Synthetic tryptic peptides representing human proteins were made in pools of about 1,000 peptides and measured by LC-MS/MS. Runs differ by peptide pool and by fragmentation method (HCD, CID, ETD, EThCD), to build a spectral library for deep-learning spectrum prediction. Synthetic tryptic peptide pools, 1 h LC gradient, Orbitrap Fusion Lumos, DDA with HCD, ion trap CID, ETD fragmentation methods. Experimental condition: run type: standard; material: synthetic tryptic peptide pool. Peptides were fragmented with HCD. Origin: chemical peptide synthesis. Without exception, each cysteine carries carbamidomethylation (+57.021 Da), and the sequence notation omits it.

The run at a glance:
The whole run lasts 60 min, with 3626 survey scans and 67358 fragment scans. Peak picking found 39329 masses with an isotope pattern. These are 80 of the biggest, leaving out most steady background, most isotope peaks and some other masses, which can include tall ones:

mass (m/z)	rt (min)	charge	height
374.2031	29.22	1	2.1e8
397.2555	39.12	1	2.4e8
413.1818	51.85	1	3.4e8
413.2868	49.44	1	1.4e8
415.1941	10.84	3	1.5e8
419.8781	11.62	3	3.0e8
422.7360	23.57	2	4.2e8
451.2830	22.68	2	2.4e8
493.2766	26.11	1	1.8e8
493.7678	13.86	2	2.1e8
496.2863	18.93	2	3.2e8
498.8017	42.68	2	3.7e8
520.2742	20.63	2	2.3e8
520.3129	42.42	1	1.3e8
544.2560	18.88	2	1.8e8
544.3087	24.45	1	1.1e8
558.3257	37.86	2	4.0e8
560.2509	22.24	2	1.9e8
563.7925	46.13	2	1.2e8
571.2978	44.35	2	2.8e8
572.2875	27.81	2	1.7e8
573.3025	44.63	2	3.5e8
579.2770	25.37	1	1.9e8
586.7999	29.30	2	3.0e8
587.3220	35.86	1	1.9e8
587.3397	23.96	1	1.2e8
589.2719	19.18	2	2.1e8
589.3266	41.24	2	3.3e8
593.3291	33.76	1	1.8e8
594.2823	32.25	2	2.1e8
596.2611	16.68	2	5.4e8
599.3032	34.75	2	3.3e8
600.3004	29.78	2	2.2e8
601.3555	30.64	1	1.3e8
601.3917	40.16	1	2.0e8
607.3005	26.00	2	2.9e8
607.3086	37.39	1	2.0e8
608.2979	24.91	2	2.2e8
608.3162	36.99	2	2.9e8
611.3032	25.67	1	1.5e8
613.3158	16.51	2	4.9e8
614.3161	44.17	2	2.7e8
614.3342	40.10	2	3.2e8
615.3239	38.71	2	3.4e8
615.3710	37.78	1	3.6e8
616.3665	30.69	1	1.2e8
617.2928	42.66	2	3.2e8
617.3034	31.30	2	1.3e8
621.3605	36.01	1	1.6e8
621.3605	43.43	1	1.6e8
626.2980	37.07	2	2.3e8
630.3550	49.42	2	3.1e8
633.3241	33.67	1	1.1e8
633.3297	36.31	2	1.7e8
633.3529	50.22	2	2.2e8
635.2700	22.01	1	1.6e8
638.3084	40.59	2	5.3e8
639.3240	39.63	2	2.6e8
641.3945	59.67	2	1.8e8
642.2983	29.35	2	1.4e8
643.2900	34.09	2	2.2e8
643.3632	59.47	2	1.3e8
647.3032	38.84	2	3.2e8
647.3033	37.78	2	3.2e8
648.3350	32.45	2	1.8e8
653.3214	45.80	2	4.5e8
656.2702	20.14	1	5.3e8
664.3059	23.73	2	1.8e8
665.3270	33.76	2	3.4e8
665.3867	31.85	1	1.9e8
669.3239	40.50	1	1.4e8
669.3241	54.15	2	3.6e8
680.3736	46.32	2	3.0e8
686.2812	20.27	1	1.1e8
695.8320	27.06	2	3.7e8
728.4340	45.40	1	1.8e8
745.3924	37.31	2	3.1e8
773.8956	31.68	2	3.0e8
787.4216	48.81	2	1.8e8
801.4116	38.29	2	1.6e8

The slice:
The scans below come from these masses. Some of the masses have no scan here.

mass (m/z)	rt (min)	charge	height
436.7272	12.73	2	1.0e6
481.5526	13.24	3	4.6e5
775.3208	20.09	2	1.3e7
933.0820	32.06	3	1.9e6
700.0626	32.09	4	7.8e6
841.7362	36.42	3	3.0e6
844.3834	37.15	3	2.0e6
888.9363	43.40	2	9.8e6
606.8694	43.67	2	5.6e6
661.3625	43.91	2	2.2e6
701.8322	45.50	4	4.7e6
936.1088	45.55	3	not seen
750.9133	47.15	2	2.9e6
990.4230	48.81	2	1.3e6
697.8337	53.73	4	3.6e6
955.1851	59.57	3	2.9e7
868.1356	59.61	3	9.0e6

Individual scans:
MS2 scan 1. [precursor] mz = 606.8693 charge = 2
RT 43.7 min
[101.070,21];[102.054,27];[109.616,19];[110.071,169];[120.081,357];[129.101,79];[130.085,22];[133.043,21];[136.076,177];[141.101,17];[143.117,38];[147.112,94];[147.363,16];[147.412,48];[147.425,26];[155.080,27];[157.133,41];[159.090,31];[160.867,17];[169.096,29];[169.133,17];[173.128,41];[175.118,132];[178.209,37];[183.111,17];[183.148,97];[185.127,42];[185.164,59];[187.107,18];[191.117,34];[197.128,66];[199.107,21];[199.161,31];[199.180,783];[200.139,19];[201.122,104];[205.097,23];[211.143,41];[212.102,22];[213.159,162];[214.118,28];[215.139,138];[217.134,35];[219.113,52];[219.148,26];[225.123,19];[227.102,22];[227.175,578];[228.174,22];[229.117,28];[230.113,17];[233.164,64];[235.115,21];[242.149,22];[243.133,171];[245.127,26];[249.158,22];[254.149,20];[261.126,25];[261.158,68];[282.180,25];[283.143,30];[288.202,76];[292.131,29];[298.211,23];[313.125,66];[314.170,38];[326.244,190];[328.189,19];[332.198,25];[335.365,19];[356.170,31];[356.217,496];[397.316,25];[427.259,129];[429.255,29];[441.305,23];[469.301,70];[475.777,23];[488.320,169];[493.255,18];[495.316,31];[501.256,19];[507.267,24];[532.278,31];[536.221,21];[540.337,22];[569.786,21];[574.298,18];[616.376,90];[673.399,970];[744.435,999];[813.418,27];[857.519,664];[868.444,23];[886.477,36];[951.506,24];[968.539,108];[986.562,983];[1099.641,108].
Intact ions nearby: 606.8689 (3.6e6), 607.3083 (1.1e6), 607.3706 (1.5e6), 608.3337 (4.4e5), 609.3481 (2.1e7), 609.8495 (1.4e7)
Sequences that fit:
  LLELAGQSLLR | confident, 99%
Peaks accounted for:
744.435,y7
986.562,y9
673.399,y6
199.180,a2
857.519,y8
227.175,b2
356.217,b3
243.133,int. LE
488.320,y4
215.139,int. LE-CO
175.118,y1
427.259,int. LELA
1099.641,y10
201.122,int. SL
616.376,y5
288.202,y2
469.301,b4
185.127,int. LA
157.133,int. LA-CO
173.128,int. SL-CO
314.170,int. ELA
102.054,Imm-E
441.305,a4
242.149,int. LAG
540.337,b5
228.174,b2+i
101.070,Imm-Q
225.123,int. LE-H2O
183.111,int. SL-H2O

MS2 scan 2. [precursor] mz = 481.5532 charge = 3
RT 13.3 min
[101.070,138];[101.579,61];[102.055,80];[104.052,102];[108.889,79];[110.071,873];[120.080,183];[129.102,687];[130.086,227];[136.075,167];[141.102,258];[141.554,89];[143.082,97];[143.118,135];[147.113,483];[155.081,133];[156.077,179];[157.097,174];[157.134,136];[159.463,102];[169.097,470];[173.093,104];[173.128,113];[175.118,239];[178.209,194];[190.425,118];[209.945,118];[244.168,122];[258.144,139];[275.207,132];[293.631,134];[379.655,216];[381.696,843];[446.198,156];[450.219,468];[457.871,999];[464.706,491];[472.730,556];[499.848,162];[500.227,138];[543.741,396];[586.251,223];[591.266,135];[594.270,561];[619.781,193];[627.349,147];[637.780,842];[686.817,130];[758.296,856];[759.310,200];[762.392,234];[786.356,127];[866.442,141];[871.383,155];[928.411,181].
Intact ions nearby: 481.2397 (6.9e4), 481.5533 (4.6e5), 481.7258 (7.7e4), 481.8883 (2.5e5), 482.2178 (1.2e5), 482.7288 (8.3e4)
Sequences that fit:
  APSTSAGLGDCNHR | confident, 99%
Peaks accounted for:
457.871,y13^3
110.071,Imm-H
758.296,y6
637.780,y12^2
594.270,y11^2
464.706,y8^2
169.097,b2
543.741,y10^2
141.102,a2
175.118,y1
586.251,y4
379.655,y6^2
759.310,y6+i
928.411,y8
871.383,y7
500.227,y9^2
293.631,y4^2

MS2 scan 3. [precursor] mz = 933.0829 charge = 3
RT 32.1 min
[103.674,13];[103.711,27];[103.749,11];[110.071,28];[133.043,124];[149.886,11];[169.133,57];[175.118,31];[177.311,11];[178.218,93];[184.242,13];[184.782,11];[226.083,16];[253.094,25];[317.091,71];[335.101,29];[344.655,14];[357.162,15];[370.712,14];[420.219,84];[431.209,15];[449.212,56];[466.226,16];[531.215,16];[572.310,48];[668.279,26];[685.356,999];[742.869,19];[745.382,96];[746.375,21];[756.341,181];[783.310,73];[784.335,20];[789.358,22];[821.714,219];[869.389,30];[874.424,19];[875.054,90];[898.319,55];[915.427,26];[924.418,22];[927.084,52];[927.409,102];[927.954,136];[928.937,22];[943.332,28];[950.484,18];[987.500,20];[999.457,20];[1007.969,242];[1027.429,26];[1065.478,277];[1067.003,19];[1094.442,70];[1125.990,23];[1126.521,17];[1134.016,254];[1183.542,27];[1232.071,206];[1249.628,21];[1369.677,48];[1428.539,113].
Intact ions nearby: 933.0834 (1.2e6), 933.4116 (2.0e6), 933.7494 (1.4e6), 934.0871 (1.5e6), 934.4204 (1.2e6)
Sequences that fit:
  SSCPVHDCPSWDPERLEPVETGSR | confident, 99%
Peaks accounted for:
685.356,y12^2
1065.478,y18^2
1134.016,y19^2
1007.969,y17^2
821.714,y21^3
1232.071,y21^2
927.954,y16^2
133.043,Imm-C(cam)
1428.539,b12
927.409,precursor-NH3^3
745.382,y7
875.054,y22^3
420.219,y4
783.310,b7
317.091,b3-H2O
449.212,int. PVHD
927.084,precursor-H2O^3
572.310,y10^2
175.118,y1
335.101,b3
943.332,b8
110.071,Imm-H
1183.542,y20^2
668.279,b6
253.094,int. HD
746.375,y7+i
987.500,y9
999.457,y17-NH3^2
874.424,y8
742.869,y13^2
531.215,b5
357.162,int. CPV

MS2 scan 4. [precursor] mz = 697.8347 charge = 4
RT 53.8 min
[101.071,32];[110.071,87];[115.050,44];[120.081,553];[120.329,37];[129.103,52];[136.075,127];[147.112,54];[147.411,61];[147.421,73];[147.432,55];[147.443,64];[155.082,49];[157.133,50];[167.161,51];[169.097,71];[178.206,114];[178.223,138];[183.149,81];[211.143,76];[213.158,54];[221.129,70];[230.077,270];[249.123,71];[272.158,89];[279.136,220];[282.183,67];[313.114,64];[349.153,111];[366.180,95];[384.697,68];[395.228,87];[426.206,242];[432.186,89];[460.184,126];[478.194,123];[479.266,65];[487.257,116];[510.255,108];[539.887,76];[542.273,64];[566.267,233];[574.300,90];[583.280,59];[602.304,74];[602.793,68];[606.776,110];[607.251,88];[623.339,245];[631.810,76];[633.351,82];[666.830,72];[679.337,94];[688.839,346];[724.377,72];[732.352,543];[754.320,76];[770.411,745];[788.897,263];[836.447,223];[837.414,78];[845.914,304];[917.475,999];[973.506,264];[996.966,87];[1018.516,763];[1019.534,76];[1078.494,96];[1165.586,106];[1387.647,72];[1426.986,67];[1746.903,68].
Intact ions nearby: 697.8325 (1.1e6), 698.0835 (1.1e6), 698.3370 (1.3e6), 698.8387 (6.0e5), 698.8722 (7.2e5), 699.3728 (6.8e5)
Sequences that fit:
  APAQHQYSSQNLMEMVHCFVALAR | probable, 90%
Peaks accounted for:
120.081,Imm-F
732.352,y12^2
845.914,y14^2
973.506,y8
788.897,y13^2
836.447,y7
136.075,Imm-Y
487.257,y8^2
606.776,b11^2
1078.494,y18^2
110.071,Imm-H
996.966,y17^2
837.414,y14-NH3^2
602.304,y10^2
666.830,y11^2
169.097,b2
101.071,Imm-Q

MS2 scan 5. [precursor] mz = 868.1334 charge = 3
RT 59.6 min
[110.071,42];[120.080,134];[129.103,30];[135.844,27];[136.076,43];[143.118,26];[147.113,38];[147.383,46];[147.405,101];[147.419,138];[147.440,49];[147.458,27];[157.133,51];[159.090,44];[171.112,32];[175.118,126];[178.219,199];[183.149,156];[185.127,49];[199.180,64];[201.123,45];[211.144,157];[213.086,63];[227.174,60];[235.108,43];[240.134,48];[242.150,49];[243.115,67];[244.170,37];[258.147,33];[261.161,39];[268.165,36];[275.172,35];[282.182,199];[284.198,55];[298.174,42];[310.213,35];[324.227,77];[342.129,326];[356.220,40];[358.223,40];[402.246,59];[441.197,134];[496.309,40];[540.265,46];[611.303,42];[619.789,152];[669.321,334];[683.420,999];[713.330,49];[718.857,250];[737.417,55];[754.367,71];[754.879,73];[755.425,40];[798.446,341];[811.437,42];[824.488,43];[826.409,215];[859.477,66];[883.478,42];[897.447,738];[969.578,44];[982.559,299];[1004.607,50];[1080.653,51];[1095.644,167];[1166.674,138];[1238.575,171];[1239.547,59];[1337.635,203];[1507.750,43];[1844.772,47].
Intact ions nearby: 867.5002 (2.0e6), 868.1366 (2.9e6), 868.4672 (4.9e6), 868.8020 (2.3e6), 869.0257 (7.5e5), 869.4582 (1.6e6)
Sequences that fit:
  HADFLELAPDEVVALLADPALGVAR | confident, 99%
Peaks accounted for:
683.420,y7
897.447,b8
798.446,y8
669.321,b12^2
342.129,int. PDE
982.559,y10
718.857,b13^2
826.409,b7
1337.635,b12
282.182,int. LAP
1238.575,b11
1095.644,y11
619.789,b11^2
1166.674,y12
120.080,Imm-F
441.197,int. PDEV
175.118,y1
754.879,b14^2+i
754.367,b14^2
199.180,int. LL-CO
213.086,int. PD
227.174,int. LL
402.246,y4
284.198,int. VAL
157.133,int. LA-CO
185.127,int. LA
242.150,int. ALG
713.330,b6
540.265,int. PDEVV
1507.750,b14
611.303,int. PDEVVA
110.071,Imm-H
356.220,int. LEL
261.161,int. FL
171.112,int. VA
143.118,int. VA-CO

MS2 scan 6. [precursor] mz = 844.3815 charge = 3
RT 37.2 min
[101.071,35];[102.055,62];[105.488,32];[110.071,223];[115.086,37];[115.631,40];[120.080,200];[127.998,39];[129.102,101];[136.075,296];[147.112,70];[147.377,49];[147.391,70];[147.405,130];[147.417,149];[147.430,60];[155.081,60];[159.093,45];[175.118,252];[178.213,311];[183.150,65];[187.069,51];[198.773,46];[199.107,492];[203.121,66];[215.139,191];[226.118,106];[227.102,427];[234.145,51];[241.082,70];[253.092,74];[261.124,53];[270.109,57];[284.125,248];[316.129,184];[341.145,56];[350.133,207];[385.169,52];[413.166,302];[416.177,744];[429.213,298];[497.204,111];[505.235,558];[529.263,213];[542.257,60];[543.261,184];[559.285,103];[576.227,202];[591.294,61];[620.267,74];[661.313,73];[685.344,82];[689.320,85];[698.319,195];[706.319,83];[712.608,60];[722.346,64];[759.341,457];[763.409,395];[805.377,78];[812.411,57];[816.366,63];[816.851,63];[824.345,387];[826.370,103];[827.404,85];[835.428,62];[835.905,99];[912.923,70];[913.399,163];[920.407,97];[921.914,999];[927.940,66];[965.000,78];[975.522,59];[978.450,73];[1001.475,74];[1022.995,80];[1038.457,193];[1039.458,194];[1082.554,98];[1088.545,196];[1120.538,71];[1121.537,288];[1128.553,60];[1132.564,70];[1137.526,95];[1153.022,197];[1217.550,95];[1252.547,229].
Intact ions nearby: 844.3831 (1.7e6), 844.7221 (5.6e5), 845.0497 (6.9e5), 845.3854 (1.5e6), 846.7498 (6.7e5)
Sequences that fit:
  PEGEYIPLDHQDVDVGFDGGTDR | confident, 99%
Peaks accounted for:
921.914,y17^2
505.235,y5
199.107,a2
759.341,y14^2
227.102,b2
824.345,y8
413.166,b4
136.075,Imm-Y
1121.537,b21^2
175.118,y1
284.125,b3
1252.547,y12
110.071,Imm-H
350.133,int. GEY
576.227,b5
120.080,Imm-F
1153.022,y21^2
1039.458,y10+i
1038.457,y10
913.399,y17-NH3^2
1137.526,y11
1217.550,y22^2
689.320,b6
706.319,int. PLDHQD
620.267,y6
253.092,int. DH
661.313,a6
978.450,y18^2
912.923,y17-H2O^2
816.851,y15^2
102.055,Imm-E
591.294,int. PLDHQ
385.169,a4
187.069,int. EG
101.071,Imm-Q

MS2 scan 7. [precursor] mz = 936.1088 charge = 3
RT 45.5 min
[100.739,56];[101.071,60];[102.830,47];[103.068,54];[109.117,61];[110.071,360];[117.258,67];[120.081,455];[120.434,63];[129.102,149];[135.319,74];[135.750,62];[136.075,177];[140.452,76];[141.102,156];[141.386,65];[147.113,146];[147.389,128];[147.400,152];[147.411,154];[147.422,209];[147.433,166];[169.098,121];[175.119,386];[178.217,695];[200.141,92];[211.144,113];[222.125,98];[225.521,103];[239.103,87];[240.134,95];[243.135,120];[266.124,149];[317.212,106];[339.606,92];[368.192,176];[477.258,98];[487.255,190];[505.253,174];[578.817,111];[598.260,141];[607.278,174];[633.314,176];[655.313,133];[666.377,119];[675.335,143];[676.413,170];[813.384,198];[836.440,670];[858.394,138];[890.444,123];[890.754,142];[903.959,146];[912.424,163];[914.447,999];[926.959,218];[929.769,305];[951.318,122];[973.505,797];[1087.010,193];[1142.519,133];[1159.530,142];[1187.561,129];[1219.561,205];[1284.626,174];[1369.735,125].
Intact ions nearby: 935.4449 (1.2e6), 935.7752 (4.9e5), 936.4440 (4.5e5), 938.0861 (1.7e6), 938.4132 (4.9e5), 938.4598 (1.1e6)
Sequences that fit:
  APAQHQYSSQNLMEM[Oxidation]VHCFVALAR with an M+2 precursor | possible, 55%
  APAQHQYSSQNLM[Oxidation]EMVHCFVALAR with an M+2 precursor | unlikely, 20%
  APAQHQYSSQN[Deamidated]LMEM[Oxidation]VHCFVALAR with an M+1 precursor | unlikely, 10%
Peaks accounted for, assuming the first:
973.505,y8
836.440,y7
120.081,Imm-F
175.119,y1
110.071,Imm-H
929.769,precursor-NH3^3
487.255,y8^2
136.075,Imm-Y
633.314,b6
368.192,b4
505.253,b5
676.413,y6
141.102,a2
266.124,int. QH
598.260,b11-NH3^2
169.098,b2
477.258,a5
222.125,b3-H2O
240.134,b3
101.071,Imm-Q

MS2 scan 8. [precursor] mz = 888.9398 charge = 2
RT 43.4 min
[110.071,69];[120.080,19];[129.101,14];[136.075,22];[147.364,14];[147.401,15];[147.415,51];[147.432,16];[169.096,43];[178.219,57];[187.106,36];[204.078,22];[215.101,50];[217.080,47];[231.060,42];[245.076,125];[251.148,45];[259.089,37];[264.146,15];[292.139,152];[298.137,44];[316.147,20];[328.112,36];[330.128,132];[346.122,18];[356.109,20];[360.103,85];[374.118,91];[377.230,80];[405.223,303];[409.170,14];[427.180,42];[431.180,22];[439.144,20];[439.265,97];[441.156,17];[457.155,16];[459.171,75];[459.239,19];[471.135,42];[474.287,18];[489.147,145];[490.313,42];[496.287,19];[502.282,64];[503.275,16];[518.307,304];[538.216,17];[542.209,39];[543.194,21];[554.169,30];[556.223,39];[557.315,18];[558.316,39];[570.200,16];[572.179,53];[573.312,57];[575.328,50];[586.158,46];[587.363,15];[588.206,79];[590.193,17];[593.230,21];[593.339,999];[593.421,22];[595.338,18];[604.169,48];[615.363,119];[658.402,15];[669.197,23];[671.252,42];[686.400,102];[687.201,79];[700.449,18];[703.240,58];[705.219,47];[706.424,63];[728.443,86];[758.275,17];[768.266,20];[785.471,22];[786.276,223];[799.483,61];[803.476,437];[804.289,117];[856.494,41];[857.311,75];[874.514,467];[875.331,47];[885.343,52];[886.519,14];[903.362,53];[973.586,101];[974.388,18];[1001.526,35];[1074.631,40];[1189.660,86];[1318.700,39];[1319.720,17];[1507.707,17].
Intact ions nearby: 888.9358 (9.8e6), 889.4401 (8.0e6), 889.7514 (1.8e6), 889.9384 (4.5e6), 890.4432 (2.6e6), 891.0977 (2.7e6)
Sequences that fit:
  VDDEEDTVAPLPGHLLG | confident, 99%
Peaks accounted for:
593.339,y6
874.514,y9
803.476,y8
518.307,int. PGHLL
405.223,int. LPGH
786.276,b7-H2O
292.139,int. PGH
489.147,int. DDEE
330.128,b3
245.076,int. DE
615.363,int. PLPGHL
804.289,b7
973.586,y10
439.265,y4
374.118,int. DEE
1189.660,y12
360.103,int. DDE
459.171,b4
110.071,Imm-H
502.282,int. PLPGH
706.424,y7
703.240,b6
903.362,b8
885.343,b8-H2O
215.101,b2
217.080,int. DT
251.148,int. HL
298.137,int. DTV-H2O
169.096,int. AP
231.060,int. DD
1074.631,y11
1318.700,y13
259.089,int. EE
328.112,int. EDT-H2O
187.106,a2
431.180,a4
356.109,int. DEE-H2O
316.147,int. DTV
496.287,y5
595.338,y12^2
974.388,b9
346.122,int. EDT
1319.720,y13+i
441.156,b4-H2O
570.200,b5-H2O

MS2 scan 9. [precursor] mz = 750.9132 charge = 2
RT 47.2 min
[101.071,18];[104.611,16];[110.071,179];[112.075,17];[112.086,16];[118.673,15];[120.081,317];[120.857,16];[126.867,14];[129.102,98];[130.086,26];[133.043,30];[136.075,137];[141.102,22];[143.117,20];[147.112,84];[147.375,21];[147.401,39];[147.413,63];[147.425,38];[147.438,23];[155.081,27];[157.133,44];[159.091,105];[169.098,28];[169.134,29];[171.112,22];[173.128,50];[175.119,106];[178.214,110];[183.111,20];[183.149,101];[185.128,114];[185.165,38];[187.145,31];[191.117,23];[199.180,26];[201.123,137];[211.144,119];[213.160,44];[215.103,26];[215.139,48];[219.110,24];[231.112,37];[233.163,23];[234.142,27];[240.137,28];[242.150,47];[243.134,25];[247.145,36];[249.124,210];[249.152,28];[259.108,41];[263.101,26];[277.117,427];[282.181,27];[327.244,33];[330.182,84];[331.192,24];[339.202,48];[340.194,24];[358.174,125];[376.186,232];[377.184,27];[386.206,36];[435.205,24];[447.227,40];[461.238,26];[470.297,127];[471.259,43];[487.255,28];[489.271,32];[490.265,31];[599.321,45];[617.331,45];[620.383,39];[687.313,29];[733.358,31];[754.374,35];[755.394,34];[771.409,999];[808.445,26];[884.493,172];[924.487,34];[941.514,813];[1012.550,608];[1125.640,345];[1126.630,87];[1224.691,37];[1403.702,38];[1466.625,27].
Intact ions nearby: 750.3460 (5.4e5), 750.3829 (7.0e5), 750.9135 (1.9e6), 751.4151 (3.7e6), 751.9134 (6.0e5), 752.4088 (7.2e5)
Sequences that fit:
  EFVLAGLPNLNSAR | confident, 99%
Peaks accounted for:
771.409,y7
941.514,b9
1012.550,y10
277.117,b2
1125.640,y11
120.081,Imm-F
376.186,b3
249.124,a2
884.493,y8
358.174,b3-H2O
211.144,int. LP
185.128,int. LA
175.119,y1
183.149,int. LP-CO
1126.630,y11+i
339.202,int. AGLP
242.150,int. LAG
617.331,b6
599.321,b6-H2O
213.160,int. VL
157.133,int. LA-CO
471.259,y9^2
259.108,b2-H2O
447.227,y4
185.165,int. VL-CO
1224.691,y12
247.145,int. FV
386.206,y7^2
754.374,y7-NH3
924.487,b9-NH3
489.271,b4
377.184,b3+i
171.112,int. GL
143.117,int. GL-CO
112.086,Imm-R-NH3

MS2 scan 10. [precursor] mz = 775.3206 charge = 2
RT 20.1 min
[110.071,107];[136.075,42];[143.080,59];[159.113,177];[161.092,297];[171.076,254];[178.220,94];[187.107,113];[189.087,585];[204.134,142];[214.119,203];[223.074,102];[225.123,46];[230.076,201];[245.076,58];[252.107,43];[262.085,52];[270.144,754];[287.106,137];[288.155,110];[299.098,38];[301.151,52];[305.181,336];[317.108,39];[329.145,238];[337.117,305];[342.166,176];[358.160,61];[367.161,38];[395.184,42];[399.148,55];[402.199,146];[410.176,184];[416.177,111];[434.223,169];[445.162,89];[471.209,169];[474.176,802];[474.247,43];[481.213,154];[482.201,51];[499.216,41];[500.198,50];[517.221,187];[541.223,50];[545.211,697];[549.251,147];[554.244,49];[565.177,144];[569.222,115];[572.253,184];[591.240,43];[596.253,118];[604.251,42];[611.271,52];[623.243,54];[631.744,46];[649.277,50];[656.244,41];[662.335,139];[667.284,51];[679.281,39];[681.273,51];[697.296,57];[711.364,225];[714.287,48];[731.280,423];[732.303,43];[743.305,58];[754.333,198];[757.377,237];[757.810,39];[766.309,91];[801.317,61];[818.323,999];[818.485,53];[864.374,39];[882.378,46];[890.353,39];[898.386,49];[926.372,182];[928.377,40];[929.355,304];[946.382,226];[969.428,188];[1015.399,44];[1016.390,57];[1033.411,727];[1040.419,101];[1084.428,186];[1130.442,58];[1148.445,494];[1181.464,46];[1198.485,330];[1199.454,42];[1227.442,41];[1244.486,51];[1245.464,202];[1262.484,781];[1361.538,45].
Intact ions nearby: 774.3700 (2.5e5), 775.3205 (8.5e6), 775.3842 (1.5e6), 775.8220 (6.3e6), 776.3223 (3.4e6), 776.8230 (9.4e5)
Sequences that fit:
  TSVNDSQSWAHNM[Oxidation]G | confident, 99%
Peaks accounted for:
818.323,y7
474.176,y4
1262.484,y11
270.144,b3-H2O
1033.411,y9
545.211,y5
189.087,b2
1148.445,y10
731.280,y6
1198.485,y11-CH4SO
337.117,y3
929.355,y8-NH3
161.092,a2
171.076,b2-H2O
329.145,int. VND
946.382,y8
214.119,int. VN
1245.464,y11-NH3
230.076,int. ND
754.333,y7-CH4SO
969.428,y9-CH4SO
517.221,b5
1084.428,y10-CH4SO
410.176,y4-CH4SO
159.113,int. SV-CO
481.213,y5-CH4SO
402.199,b4
187.107,int. SV
416.177,int. SVND
288.155,b3
110.071,Imm-H
223.074,y2
766.309,precursor-H2O^2
445.162,int. NDSQ
1130.442,y10-H2O
1016.390,y9-NH3
399.148,int. HNM[Oxidation]
262.085,int. NM[Oxidation]
301.151,int. SVN
1244.486,y11-H2O
681.273,y12^2
667.284,y6-CH4SO
649.277,y12-CH4SO^2
500.198,b5-NH3
882.378,y8-CH4SO
631.744,y11^2
1361.538,y12
1015.399,y9-H2O
252.107,int. HN
732.303,b7
604.251,b6
395.184,int. WAH
499.216,b5-H2O
928.377,y8-H2O
317.108,int. NDS
299.098,int. NDS-H2O

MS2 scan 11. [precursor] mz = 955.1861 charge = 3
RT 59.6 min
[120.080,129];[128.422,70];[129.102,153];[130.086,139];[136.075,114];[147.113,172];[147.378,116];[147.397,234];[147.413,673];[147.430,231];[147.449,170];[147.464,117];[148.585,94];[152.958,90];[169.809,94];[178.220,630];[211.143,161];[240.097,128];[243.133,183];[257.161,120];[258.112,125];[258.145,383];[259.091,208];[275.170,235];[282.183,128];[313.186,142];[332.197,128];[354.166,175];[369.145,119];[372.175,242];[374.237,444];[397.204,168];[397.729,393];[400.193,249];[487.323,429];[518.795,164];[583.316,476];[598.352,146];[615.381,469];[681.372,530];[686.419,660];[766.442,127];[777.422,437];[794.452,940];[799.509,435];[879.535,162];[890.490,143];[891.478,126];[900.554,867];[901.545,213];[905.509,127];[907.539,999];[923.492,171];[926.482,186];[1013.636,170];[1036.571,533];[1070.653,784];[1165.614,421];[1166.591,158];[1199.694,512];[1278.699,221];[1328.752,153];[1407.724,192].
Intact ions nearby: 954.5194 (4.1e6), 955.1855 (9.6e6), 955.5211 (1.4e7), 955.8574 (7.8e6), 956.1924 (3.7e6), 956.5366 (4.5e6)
Sequences that fit:
  QRDPLALIEELEQEEGLTLAQLVQK | confident, 99%
Peaks accounted for:
907.539,b8
794.452,b7
900.554,y8
1070.653,y10
686.419,y6
1036.571,b9
681.372,b6
1199.694,y11
583.316,b10^2
615.381,y5
374.237,y3
777.422,b7-NH3
799.509,y7
487.323,y4
1165.614,b10
397.729,b7^2
258.145,y2-NH3
400.193,b3
372.175,int. IEE
275.170,y2
1278.699,b11
901.545,y8+i
259.091,int. EE
1407.724,b12
243.133,int. IE
354.166,int. IEE-H2O
147.113,y1
1013.636,y9
397.204,int. DPLA
518.795,b9^2
879.535,a8
211.143,int. PL
129.102,y1-H2O
1328.752,y12
598.352,y5-NH3
890.490,b8-NH3
313.186,int. LAQ
130.086,y1-NH3
240.097,int. EQ-H2O
282.183,int. PLA
891.478,b8-NH3+i
258.112,int. EQ
257.161,y2-H2O

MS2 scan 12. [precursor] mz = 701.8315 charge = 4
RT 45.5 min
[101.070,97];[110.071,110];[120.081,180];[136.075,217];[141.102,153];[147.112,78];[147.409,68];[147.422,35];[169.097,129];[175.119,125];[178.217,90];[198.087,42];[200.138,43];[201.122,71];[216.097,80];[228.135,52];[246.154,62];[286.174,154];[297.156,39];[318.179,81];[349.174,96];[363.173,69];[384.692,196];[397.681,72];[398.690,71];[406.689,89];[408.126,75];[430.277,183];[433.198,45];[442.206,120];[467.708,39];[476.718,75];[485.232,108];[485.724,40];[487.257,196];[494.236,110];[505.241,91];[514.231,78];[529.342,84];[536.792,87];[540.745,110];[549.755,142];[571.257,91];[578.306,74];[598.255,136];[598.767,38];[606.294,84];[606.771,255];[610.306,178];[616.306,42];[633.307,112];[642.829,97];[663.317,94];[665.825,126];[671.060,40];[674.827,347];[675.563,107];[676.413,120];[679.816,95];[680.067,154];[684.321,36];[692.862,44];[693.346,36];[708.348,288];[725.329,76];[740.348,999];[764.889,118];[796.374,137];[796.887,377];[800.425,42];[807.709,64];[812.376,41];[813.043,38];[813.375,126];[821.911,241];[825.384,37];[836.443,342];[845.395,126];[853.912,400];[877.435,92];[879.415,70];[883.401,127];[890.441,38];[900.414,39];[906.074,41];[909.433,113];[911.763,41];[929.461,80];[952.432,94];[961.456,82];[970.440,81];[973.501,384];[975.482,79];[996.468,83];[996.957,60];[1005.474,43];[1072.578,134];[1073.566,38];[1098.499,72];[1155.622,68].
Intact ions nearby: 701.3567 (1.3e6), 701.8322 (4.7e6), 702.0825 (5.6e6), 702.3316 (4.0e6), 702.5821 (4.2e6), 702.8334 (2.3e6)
Relative to scan 4, this peptide measures about 15.99 Da heavier. Recurring here: scan 4's b2, b11^2, y7, y8 and y8^2. Shifted by that mass, divided by the ion's charge: that scan's y10^2 to 610.306, y11^2 to 674.827, y12^2 to 740.348, y13^2 to 796.887, y14^2 to 853.912.
Sequences that fit:
  APAQHQYSSQNLMEM[Oxidation]VHCFVALAR | confident, 98%
Peaks accounted for:
740.348,y12^2
853.912,y14^2
973.501,y8
796.887,y13^2
674.827,y11^2
836.443,y7
708.348,y12-CH4SO^2
606.771,b11^2
821.911,y14-CH4SO^2
136.075,Imm-Y
487.257,y8^2
430.277,y4
120.081,Imm-F
610.306,y10^2
141.102,a2
549.755,b10^2
796.374,b7
598.255,b11-NH3^2
1072.578,y9
169.097,b2
883.401,b8
665.825,y11-H2O^2
845.395,y14-NH3^2
175.119,y1
442.206,b8^2
676.413,y6
764.889,y13-CH4SO^2
909.433,y15-NH3^2
633.307,b6
110.071,Imm-H
540.745,b10-H2O^2
101.070,Imm-Q
642.829,y11-CH4SO^2
952.432,b9-H2O
663.317,b12^2
505.241,b5
536.792,y9^2
529.342,y5
996.468,y17-NH3^2
961.456,y16^2
318.179,int. FVA
970.440,b9
216.097,int. SQ
929.461,y16-CH4SO^2
725.329,int. PAQHQY
476.718,b9-H2O^2
408.126,int. MEM[Oxidation]
578.306,y10-CH4SO^2
1098.499,b10
398.690,b7^2
879.415,y22^3
1155.622,y10-CH4SO
246.154,y2
996.957,y17-NH3^2+i
228.135,int. NL
433.198,b8-H2O^2
200.138,int. NL-CO
198.087,int. SQ-H2O
911.763,y23^3
485.724,b9^2
297.156,int. PAQ
598.767,b11-NH3^2+i
1073.566,y9+i
813.043,y20^3

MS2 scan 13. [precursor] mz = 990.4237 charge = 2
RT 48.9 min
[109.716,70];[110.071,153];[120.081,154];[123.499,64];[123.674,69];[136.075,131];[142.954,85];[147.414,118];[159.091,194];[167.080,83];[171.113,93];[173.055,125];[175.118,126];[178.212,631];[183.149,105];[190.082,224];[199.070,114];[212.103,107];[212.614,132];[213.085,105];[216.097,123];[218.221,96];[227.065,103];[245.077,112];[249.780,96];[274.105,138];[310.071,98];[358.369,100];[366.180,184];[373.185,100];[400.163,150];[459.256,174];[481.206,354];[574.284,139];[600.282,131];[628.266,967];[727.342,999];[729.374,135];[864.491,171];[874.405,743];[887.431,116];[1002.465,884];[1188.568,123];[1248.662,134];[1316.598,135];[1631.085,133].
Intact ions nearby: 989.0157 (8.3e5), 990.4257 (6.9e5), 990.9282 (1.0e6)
Sequences that fit:
  DIHDFVFQWQEDETNG | confident, 99%
Peaks accounted for:
727.342,b6
628.266,b5
1002.465,b8
874.405,b7
481.206,b4
190.082,y2
159.091,Imm-W
366.180,b3
120.081,Imm-F
110.071,Imm-H
400.163,int. HDF
274.105,y3-NH3
1316.598,b10
600.282,a5
173.055,y2-NH3
216.097,int. TN
1188.568,b9
245.077,int. ED
227.065,int. ED-H2O

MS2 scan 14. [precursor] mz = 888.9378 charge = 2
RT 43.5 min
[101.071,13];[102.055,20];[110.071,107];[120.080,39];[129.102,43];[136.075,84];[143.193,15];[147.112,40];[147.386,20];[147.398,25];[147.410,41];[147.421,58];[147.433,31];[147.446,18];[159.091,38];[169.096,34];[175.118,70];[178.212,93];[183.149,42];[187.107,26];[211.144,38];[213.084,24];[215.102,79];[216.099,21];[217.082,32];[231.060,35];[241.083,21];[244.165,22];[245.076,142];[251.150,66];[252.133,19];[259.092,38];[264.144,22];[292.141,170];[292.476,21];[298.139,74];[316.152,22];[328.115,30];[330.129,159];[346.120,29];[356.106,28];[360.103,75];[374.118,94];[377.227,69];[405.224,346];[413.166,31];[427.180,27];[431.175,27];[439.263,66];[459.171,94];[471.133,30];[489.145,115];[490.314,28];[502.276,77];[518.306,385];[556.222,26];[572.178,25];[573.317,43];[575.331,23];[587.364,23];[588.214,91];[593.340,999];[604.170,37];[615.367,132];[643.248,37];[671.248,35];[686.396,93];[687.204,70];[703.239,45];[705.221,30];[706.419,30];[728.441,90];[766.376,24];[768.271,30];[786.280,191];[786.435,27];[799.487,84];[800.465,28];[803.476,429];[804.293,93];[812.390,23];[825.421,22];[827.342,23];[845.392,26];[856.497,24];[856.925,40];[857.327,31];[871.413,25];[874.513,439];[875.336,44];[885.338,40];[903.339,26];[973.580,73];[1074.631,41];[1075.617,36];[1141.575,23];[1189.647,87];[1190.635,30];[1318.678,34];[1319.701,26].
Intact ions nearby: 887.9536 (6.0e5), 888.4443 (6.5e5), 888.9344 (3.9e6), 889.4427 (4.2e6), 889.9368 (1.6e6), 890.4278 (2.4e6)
Same precursor as scan 8 and at about the same time. The peaks in common include that scan's y4, y6, y7, y8, y9, y10, y11 and y12.
Sequences that fit:
  VDDEEDTVAPLPGHLLG | confident, 99%
Peaks accounted for:
593.340,y6
874.513,y9
803.476,y8
518.306,int. PGHLL
405.224,int. LPGH
786.280,b7-H2O
292.141,int. PGH
330.129,b3
245.076,int. DE
615.367,int. PLPGHL
489.145,int. DDEE
110.071,Imm-H
459.171,b4
374.118,int. DEE
804.293,b7
588.214,b5
1189.647,y12
215.102,b2
502.276,int. PLPGH
360.103,int. DDE
298.139,int. DTV-H2O
973.580,y10
251.150,int. HL
439.263,y4
703.239,b6
183.149,int. PL-CO
1074.631,y11
885.338,b8-H2O
259.092,int. EE
211.144,int. PL
1075.617,y11+i
231.060,int. DD
169.096,int. AP
217.082,int. DT
1190.635,y12+i
328.115,int. EDT-H2O
706.419,y7
346.120,int. EDT
356.106,int. DEE-H2O
431.175,a4
187.107,a2
316.152,int. DTV
241.083,int. EE-H2O
102.055,Imm-E

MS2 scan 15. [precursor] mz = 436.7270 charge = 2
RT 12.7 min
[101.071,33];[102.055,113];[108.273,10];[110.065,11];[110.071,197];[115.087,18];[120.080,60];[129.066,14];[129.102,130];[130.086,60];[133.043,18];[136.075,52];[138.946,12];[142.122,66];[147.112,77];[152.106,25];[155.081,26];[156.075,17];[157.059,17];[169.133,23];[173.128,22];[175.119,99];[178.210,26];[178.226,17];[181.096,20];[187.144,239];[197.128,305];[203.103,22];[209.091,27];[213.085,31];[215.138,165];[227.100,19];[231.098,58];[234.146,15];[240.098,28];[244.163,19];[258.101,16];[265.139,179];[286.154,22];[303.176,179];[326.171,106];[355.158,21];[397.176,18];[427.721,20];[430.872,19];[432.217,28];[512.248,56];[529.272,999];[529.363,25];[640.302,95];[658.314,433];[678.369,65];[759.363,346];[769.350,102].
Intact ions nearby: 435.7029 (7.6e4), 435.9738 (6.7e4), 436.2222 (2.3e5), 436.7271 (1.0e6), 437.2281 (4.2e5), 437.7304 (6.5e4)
Sequences that fit:
  LTEPEQR | confident, 99%
Peaks accounted for:
529.272,y4
658.314,y5
759.363,y6
197.128,b2-H2O
187.144,a2
265.139,y4^2
303.176,y2
215.138,b2
102.055,Imm-E
326.171,b3-H2O
175.119,y1
640.302,y5-H2O
231.098,int. TE
512.248,y4-NH3
101.071,Imm-Q
213.085,int. TE-H2O
432.217,y3
209.091,int. EP-H2O
286.154,y2-NH3
203.103,int. TE-CO
355.158,int. PEQ
427.721,precursor-H2O^2
227.100,int. EP

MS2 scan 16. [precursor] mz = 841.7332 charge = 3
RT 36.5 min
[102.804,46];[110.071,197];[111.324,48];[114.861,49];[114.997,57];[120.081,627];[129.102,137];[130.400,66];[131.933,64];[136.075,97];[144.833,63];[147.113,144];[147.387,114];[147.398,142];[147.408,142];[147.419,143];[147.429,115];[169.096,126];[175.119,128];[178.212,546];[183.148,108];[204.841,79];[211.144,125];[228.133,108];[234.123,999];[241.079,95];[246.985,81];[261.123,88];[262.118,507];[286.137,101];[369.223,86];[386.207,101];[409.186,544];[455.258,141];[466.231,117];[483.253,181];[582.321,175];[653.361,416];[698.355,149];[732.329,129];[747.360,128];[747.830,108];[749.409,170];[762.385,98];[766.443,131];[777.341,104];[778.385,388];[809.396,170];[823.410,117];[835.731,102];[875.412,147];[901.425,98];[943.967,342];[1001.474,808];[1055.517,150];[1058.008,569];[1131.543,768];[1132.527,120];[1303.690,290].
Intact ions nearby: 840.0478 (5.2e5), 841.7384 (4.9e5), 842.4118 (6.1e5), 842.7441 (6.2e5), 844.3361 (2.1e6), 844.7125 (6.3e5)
Sequences that fit:
  NFFIDSCAAHGPPTFVKDSAVDK | probable, 90%
Peaks accounted for:
234.123,a2
1001.474,y19^2
1131.543,b21^2
120.081,Imm-F
1058.008,y20^2
409.186,b3
262.118,b2
943.967,y18^2
1303.690,y12
110.071,Imm-H
147.113,y1
129.102,y1-H2O
835.731,precursor-H2O^3
286.137,int. AVD
762.385,y7

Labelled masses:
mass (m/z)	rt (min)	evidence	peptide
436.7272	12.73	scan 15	LTEPEQR
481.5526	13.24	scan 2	APSTSAGLGDCNHR
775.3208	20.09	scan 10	TSVNDSQSWAHNM[Oxidation]G
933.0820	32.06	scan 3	SSCPVHDCPSWDPERLEPVETGSR
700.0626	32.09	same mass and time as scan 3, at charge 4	SSCPVHDCPSWDPERLEPVETGSR
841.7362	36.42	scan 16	NFFIDSCAAHGPPTFVKDSAVDK
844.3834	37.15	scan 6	PEGEYIPLDHQDVDVGFDGGTDR
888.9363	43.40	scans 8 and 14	VDDEEDTVAPLPGHLLG
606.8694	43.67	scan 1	LLELAGQSLLR
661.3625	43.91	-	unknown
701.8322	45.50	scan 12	APAQHQYSSQNLMEM[Oxidation]VHCFVALAR
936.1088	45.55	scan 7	APAQHQYSSQNLMEM[Oxidation]VHCFVALAR with an M+2 precursor (modification uncertain)
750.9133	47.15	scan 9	EFVLAGLPNLNSAR
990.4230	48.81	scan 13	DIHDFVFQWQEDETNG
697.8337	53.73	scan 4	APAQHQYSSQNLMEMVHCFVALAR
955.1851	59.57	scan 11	QRDPLALIEELEQEEGLTLAQLVQK
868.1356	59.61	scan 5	HADFLELAPDEVVALLADPALGVAR